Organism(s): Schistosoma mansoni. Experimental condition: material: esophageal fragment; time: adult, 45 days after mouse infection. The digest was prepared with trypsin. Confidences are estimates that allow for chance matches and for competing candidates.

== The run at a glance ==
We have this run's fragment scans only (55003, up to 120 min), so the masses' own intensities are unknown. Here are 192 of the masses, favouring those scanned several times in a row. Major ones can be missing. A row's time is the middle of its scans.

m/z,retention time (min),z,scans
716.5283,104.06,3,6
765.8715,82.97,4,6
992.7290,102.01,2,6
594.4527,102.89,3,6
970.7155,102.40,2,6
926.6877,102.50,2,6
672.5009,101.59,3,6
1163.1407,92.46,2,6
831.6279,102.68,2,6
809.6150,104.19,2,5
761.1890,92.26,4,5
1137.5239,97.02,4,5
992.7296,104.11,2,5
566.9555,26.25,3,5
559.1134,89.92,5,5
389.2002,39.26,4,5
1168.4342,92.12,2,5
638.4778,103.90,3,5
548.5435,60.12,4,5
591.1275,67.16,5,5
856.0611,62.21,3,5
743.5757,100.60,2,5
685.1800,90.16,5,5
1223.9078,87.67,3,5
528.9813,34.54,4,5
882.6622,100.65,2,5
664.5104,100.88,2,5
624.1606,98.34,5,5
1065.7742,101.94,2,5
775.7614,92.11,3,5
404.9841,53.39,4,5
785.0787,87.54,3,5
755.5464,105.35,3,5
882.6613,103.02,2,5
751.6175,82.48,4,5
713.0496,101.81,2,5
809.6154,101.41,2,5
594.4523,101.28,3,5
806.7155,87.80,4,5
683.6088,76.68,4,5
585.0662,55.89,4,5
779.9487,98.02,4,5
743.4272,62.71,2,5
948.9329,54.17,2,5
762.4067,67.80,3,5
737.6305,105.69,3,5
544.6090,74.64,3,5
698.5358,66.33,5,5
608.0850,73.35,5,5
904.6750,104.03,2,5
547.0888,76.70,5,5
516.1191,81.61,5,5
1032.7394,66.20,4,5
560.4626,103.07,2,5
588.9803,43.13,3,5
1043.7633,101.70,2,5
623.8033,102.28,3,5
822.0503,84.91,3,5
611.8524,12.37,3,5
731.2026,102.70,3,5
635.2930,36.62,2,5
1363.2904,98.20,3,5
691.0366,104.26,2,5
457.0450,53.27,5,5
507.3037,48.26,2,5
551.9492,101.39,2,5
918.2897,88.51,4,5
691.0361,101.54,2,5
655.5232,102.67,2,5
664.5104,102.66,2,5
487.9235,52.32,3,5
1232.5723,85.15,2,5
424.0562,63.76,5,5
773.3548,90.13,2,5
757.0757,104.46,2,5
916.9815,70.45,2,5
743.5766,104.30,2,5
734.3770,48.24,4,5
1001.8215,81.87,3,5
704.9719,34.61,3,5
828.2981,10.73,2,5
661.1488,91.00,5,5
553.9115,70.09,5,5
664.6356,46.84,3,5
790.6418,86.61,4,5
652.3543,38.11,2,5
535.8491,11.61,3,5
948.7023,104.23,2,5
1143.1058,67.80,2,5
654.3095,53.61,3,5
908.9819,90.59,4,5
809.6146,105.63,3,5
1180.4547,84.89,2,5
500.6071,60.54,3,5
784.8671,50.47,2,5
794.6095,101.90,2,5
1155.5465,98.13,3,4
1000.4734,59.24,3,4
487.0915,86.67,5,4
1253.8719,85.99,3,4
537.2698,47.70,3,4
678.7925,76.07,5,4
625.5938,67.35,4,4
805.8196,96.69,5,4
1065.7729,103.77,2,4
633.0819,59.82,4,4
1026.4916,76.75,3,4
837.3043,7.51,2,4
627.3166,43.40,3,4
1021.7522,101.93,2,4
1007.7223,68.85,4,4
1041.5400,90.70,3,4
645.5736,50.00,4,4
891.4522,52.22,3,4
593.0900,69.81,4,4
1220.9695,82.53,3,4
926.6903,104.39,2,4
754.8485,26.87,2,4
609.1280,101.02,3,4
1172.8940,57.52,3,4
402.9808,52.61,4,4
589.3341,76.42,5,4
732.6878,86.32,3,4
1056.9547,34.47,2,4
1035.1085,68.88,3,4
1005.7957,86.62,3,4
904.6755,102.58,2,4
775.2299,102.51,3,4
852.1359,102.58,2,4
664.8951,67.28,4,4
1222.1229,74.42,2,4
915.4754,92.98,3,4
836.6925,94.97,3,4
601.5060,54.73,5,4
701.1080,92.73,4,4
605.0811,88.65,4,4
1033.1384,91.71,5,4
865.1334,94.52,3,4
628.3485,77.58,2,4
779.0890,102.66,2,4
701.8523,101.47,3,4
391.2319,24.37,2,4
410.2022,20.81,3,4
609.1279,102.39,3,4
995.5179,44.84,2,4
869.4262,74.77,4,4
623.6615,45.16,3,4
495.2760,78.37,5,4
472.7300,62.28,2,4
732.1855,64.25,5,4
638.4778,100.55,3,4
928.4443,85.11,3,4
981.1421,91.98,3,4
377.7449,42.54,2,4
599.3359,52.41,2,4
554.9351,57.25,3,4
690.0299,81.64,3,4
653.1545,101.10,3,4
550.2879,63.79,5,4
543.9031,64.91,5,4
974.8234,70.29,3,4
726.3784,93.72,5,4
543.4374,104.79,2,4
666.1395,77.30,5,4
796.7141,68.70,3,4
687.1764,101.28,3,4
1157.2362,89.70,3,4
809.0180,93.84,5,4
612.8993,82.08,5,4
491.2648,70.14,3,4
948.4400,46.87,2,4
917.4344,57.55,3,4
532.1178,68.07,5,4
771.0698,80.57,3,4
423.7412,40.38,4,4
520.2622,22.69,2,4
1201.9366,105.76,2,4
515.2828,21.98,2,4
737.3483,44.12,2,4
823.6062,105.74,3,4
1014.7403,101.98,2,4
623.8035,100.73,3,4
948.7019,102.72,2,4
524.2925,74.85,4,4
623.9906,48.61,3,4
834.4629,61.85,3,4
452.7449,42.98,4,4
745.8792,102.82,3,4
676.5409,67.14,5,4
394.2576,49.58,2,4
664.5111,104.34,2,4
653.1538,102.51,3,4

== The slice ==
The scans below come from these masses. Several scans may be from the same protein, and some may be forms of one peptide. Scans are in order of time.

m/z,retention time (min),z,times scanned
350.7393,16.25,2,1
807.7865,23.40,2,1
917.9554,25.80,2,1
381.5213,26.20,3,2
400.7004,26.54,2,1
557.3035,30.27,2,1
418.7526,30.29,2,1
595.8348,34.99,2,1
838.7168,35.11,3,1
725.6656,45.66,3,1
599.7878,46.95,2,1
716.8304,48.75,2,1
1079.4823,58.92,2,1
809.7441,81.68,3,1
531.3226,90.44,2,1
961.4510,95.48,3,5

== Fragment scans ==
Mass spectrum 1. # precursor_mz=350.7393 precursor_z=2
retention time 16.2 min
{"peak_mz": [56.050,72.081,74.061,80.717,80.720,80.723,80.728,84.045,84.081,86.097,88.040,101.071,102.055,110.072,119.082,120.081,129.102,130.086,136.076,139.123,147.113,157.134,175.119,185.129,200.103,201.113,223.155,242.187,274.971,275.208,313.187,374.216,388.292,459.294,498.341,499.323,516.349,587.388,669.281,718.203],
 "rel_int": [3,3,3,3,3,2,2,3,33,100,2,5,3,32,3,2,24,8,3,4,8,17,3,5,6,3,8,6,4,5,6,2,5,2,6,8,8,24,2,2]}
Peaks accounted for:
84.081 → imm(K-NH3)
86.097 → imm(L/I)
129.102 → y1-H2O
130.086 → y1-NH3
147.113 → y1
157.134 → a2
185.129 → b2
242.187 → y2-H2O
499.323 → y5-NH3
516.349 → y5
587.388 → y6
Candidate sequences:
* LAKAGLK - 50%

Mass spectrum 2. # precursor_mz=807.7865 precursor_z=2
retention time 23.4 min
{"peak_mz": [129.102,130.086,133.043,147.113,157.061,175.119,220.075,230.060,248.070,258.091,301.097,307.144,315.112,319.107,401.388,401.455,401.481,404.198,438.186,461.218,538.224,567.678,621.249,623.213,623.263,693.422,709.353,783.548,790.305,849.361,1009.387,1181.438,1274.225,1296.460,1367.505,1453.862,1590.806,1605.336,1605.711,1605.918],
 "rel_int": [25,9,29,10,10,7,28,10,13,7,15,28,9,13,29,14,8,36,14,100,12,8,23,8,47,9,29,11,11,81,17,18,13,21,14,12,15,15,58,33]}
Peaks accounted for:
129.102 → y1-H2O
130.086 → y1-NH3
133.043 → a1
147.113 → y1
220.075 → a2
230.060 → b2-H2O
248.070 → b2
258.091 → internal C(cam)P
301.097 → b3-H2O
307.144 → y2
319.107 → b3
438.186 → y3
623.263 → y5
849.361 → y7
1009.387 → y8
1181.438 → y10
1296.460 → y11
1367.505 → y12
Candidate sequences:
* C(cam)SADGDC(cam)PEGQMC(cam)K - 99%

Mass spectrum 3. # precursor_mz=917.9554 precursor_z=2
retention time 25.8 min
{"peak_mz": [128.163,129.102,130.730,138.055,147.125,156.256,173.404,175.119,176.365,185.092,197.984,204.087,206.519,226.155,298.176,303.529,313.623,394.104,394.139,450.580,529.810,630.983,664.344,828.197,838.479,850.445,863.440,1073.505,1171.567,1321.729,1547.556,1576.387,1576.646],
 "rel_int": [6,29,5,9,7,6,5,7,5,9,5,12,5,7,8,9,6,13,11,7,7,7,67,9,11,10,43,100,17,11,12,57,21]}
Peaks accounted for: no ion series assigned
Candidate sequences: not identified

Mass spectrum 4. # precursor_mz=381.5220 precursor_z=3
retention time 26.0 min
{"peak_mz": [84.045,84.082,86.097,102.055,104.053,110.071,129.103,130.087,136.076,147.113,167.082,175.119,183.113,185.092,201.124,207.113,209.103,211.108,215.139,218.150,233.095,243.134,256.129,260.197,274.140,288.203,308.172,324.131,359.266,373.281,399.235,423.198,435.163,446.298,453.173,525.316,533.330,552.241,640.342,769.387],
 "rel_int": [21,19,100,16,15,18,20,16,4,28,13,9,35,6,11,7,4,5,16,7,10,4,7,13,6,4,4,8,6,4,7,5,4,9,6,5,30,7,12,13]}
Peaks accounted for:
84.045 → imm(E-H2O)
84.082 → imm(K-NH3)
86.097 → imm(L/I)
102.055 → imm(E)
104.053 → imm(M)
110.071 → imm(H)
129.103 → y1-H2O
130.087 → y1-NH3
147.113 → y1
201.124 → y2-NH3
209.103 → internal AH
215.139 → a2
218.150 → y2
243.134 → b2
308.172 → internal AHV
324.131 → internal DAH
423.198 → internal DAHV
453.173 → internal EDAH
525.316 → y5
640.342 → y6
769.387 → y7
Candidate sequences:
* LEMEDAHVAK - 99%

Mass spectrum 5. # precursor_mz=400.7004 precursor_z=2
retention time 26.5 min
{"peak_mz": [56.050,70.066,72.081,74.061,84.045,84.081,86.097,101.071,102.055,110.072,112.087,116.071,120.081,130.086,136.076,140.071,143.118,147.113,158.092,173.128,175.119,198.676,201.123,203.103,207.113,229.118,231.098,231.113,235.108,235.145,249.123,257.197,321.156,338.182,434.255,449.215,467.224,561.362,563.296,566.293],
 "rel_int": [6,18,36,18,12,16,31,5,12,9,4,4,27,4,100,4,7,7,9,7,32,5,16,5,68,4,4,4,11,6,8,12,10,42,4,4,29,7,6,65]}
Peaks accounted for: no ion series assigned
Candidate sequences: not identified

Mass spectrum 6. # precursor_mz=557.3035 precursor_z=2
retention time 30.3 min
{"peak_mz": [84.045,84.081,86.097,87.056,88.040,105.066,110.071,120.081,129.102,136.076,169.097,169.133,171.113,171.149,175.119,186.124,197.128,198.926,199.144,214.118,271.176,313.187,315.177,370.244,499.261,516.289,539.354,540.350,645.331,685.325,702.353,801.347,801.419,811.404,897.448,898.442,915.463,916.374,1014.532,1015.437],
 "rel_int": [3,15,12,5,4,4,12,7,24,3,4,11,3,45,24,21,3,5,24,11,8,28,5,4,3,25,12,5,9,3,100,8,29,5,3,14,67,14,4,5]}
Peaks accounted for:
84.045 → imm(E-H2O)
86.097 → imm(L/I)
87.056 → imm(N)
171.113 → internal GL
171.149 → a2
175.119 → y1
186.124 → internal VN-CO
199.144 → b2
214.118 → internal VN
271.176 → y2-NH3
313.187 → b3
499.261 → y5-NH3
516.289 → y5
645.331 → y6
685.325 → y7-NH3
702.353 → y7
801.419 → y8
897.448 → y9-H2O
898.442 → y9-NH3
915.463 → y9
1014.532 → y10
Candidate sequences:
* VVNVGEGNGLR - 99%

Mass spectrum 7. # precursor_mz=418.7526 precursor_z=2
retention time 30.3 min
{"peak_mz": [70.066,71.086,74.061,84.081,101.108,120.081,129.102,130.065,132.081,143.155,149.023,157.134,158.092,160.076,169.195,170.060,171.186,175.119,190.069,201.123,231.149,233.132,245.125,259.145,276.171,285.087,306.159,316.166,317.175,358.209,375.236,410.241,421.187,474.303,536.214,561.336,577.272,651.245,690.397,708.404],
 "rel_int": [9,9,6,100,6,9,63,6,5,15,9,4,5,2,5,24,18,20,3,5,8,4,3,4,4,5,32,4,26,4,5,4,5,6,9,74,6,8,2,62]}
Peaks accounted for:
84.081 → imm(K-NH3)
101.108 → a1
120.081 → imm(F)
158.092 → y1-NH3
175.119 → y1
245.125 → y2-NH3
259.145 → b2-NH3
276.171 → b2
358.209 → y3-NH3
375.236 → y3
410.241 → p-NH3++
474.303 → y4
561.336 → y5
690.397 → y6-H2O
708.404 → y6
Candidate sequences:
* KFSVLSR - 99%

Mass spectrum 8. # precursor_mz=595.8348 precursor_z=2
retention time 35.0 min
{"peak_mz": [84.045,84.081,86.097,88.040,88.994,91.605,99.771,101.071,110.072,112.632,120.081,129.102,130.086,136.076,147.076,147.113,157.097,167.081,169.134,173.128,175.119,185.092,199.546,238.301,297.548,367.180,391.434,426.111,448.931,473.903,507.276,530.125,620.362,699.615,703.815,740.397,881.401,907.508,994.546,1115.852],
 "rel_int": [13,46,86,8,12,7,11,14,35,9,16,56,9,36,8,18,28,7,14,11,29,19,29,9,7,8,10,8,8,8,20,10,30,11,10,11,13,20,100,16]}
Peaks accounted for:
84.081 → imm(K-NH3)
86.097 → imm(L/I)
129.102 → y1-H2O
130.086 → y1-NH3
147.113 → y1
169.134 → a2
507.276 → y5
620.362 → y6
907.508 → y9
994.546 → y10
Candidate sequences:
* VPSSSILATTSK - 90%

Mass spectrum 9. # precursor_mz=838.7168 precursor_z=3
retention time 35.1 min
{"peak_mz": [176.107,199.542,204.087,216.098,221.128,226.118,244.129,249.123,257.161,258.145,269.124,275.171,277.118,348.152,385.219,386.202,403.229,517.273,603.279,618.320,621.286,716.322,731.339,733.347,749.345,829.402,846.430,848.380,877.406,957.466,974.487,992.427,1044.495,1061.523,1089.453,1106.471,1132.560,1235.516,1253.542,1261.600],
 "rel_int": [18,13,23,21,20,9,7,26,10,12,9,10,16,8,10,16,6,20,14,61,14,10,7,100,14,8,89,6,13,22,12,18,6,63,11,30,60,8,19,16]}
Peaks accounted for:
216.098 → internal SQ
221.128 → a2
244.129 → internal DK
249.123 → b2
257.161 → y2-H2O
258.145 → y2-NH3
275.171 → y2
277.118 → internal FE
348.152 → internal FEA
385.219 → y3-H2O
386.202 → y3-NH3
403.229 → y3
517.273 → y4
603.279 → b5-H2O
618.320 → y5
621.286 → b5
716.322 → y6-NH3
731.339 → b6-H2O
733.347 → y6
749.345 → b6
829.402 → y7-NH3
846.430 → y7
877.406 → b7
957.466 → y8-NH3
974.487 → y8
992.427 → b8
1044.495 → y9-NH3
1061.523 → y9
1089.453 → b9-NH3
1106.471 → b9
1132.560 → y10
1253.542 → b10
1261.600 → y11
Candidate sequences:
* FTDKEQQDNFEASQLDTNQQK - 99%

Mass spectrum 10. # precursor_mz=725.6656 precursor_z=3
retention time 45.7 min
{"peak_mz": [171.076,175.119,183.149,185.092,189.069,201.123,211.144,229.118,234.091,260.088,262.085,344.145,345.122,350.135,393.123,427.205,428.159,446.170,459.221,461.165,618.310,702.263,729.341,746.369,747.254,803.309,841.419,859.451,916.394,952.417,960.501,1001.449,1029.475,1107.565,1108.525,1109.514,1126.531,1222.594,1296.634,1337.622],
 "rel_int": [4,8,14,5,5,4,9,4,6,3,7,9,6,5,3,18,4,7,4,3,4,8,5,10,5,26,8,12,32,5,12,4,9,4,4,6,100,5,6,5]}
Peaks accounted for:
175.119 → y1
183.149 → internal LP-CO
201.123 → internal TV
211.144 → internal LP
234.091 → a2
260.088 → internal SDG
262.085 → b2
345.122 → b3-H2O
427.205 → y3
446.170 → b4-H2O
702.263 → y5
803.309 → y6
916.394 → y7
1029.475 → y8
1108.525 → y9-H2O
1109.514 → y9-NH3
1126.531 → y9
1222.594 → y10-NH3
1296.634 → y11
Candidate sequences:
* C(cam)TTTVNSDGLPILTC(cam)DHDR - 99%
Probably co-isolated: IDDFTIQEDQVK (2+), giving b2 229.118, b3 344.145, y5 618.310, y6 746.369, y7 859.451, y8 960.501, y9 1107.565, y11 1337.622

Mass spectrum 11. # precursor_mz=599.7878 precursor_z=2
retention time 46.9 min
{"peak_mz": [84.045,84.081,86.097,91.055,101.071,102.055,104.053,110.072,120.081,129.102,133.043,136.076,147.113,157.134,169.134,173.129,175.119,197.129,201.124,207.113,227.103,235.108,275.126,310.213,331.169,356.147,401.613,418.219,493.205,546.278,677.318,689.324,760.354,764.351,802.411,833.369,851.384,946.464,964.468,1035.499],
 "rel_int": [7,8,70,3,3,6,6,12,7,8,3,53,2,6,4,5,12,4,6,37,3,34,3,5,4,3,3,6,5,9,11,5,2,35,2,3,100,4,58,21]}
Peaks accounted for:
84.045 → imm(Q-NH3)
86.097 → imm(L/I)
101.071 → imm(Q)
104.053 → imm(M)
136.076 → imm(Y)
173.129 → internal IS-CO
175.119 → y1
201.124 → internal IS
207.113 → a2
235.108 → b2
418.219 → y3
546.278 → y4
677.318 → y5
764.351 → y6
833.369 → y7-H2O
851.384 → y7
946.464 → y8-H2O
964.468 → y8
1035.499 → y9
Candidate sequences:
* YAISSMQGWR - 99%

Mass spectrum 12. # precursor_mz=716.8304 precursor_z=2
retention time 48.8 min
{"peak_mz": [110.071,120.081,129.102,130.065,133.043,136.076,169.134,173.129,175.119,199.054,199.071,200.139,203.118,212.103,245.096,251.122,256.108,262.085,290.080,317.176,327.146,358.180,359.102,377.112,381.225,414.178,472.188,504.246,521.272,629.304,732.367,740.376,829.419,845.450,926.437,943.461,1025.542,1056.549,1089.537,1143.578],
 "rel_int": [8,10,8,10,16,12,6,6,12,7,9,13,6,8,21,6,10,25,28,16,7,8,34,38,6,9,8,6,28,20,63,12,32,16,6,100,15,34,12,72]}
Peaks accounted for:
120.081 → imm(F)
133.043 → a1
136.076 → imm(Y)
175.119 → y1
262.085 → a2
290.080 → b2
359.102 → b3-H2O
377.112 → b3
472.188 → b4-H2O
629.304 → y5
829.419 → y7
926.437 → y8-NH3
943.461 → y8
1056.549 → y9
1143.578 → y10
Candidate sequences:
* C(cam)ESINISGSFYR - 99%
Probably co-isolated: WSAPM(ox)IPNPNYK (2+), giving y4 521.272, y6 732.367, y7 845.450, y9 1089.537

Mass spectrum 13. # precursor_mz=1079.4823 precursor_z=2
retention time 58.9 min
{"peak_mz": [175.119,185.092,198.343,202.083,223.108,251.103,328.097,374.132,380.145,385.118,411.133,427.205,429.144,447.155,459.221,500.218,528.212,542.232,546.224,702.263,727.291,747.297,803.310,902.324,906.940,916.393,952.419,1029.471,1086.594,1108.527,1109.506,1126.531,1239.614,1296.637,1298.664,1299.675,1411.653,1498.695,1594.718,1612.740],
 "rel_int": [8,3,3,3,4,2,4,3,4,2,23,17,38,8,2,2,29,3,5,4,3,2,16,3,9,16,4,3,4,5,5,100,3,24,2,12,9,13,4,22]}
Against scan 10, the neutral mass is about 17.02 Da lighter. The peaks in common include that scan's y1, y3, y5, y6, y7, y8, y9 and y11.
Peaks accounted for:
175.119 → y1
202.083 → internal NS
328.097 → b3-H2O
374.132 → internal NSDG
427.205 → y3
429.144 → b4-H2O
447.155 → b4
528.212 → b5-H2O
542.232 → y4
546.224 → b5
702.263 → y5
747.297 → b7
803.310 → y6
902.324 → b9-NH3
906.940 → y16++
916.393 → y7
1029.471 → y8
1108.527 → y9-H2O
1109.506 → y9-NH3
1126.531 → y9
1239.614 → y10
1296.637 → y11
1411.653 → y12
1498.695 → y13
1594.718 → y14-H2O
1612.740 → y14
Candidate sequences:
* C(pyrocam)TTTVNSDGLPILTC(cam)DHDR - 70%

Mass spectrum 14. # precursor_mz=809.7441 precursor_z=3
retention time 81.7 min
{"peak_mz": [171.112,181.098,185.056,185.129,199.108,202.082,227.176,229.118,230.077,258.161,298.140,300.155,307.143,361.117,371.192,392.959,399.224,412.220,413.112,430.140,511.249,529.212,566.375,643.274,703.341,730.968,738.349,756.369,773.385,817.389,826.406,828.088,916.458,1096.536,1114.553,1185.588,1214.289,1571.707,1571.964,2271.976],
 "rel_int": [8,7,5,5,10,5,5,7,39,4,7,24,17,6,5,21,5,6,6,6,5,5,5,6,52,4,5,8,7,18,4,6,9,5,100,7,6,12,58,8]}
Peaks accounted for:
171.112 → internal VA
181.098 → internal PT-H2O
185.129 → internal AL
199.108 → internal PT
202.082 → a2
227.176 → internal LL
229.118 → internal LD
230.077 → b2
298.140 → internal PEA
300.155 → internal ALD
307.143 → y2
361.117 → b3
371.192 → internal ALDA
399.224 → internal VALD
412.220 → internal PTVN
430.140 → b4-H2O
529.212 → b5-H2O
643.274 → b6-NH3
703.341 → y6
773.385 → b7
817.389 → y7
916.458 → y8
1096.536 → y10-H2O
1114.553 → y10
1185.588 → y11
Candidate sequences:
* DNMSVLLVALDAAPTVNPEAVC(cam)K - 90%

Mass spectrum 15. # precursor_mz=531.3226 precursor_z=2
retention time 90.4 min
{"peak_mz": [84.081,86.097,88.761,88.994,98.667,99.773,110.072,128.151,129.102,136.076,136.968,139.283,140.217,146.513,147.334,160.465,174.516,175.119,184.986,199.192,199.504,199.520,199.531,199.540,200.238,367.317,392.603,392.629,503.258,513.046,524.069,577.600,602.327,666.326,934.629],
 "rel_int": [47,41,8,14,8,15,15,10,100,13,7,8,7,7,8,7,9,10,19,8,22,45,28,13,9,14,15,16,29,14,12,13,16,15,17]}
Peaks accounted for: no ion series assigned
Candidate sequences: unidentified

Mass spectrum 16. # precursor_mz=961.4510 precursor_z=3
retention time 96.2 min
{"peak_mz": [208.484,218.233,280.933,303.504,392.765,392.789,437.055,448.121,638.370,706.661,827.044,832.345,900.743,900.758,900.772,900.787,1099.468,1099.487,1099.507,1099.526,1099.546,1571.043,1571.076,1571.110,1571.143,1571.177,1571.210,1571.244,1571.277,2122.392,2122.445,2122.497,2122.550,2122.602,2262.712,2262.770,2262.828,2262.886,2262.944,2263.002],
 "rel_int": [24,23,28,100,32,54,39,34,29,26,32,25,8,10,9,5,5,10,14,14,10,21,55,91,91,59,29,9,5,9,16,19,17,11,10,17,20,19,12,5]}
Peaks accounted for: no ion series assigned
Candidate sequences: unidentified

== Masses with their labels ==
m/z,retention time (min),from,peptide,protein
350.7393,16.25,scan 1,LAKAGLK (uncertain),"Putative wd-repeat protein (A0A3Q0KSY9), if the peptide is right"
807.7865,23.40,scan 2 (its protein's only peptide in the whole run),C(cam)SADGDC(cam)PEGQMC(cam)K,Putative DNA double-strand break repair rad50 ATPase (A0A3Q0KLU0) (rests on one peptide)
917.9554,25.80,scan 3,unlabelled,-
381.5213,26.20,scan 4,LEMEDAHVAK,PPM-type phosphatase domain-containing protein (G4V8G2)
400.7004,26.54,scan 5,unlabelled,-
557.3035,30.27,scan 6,VVNVGEGNGLR,PPM-type phosphatase domain-containing protein (G4V8G2)
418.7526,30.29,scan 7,KFSVLSR,Large ribosomal subunit protein uL13 (G4VQW2)
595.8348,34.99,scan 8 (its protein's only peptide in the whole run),VPSSSILATTSK,Putative cullin-2 (Cul-2) (A0A3Q0KI58) (rests on one peptide)
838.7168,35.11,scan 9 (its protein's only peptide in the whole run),FTDKEQQDNFEASQLDTNQQK,Putative cation efflux protein/ zinc transporter (A0A3Q0KHC1) (rests on one peptide)
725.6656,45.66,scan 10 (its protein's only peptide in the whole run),C(cam)TTTVNSDGLPILTC(cam)DHDR,NPP-1 prepropeptide (C4Q8P7) (rests on one peptide)
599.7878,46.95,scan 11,YAISSMQGWR,PPM-type phosphatase domain-containing protein (G4V8G2)
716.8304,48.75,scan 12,C(cam)ESINISGSFYR,Large ribosomal subunit protein uL13 (G4VQW2)
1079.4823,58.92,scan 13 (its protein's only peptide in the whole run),C(pyrocam)TTTVNSDGLPILTC(cam)DHDR (uncertain),"NPP-1 prepropeptide (C4Q8P7), if the peptide is right (rests on one peptide)"
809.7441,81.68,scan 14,DNMSVLLVALDAAPTVNPEAVC(cam)K,PPM-type phosphatase domain-containing protein (G4V8G2)
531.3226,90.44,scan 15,unlabelled,-
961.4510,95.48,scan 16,unlabelled,-

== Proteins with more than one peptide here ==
- Scans 4, 6, 11 and 14: 4 peptides of PPM-type phosphatase domain-containing protein (G4V8G2). These scans cover residues 13-43 and 280-302 of its 380 residues.
- Scans 7 and 12: 2 peptides of Large ribosomal subunit protein uL13 (G4VQW2). These scans cover residues 39-50 and 135-141 of its 203 residues.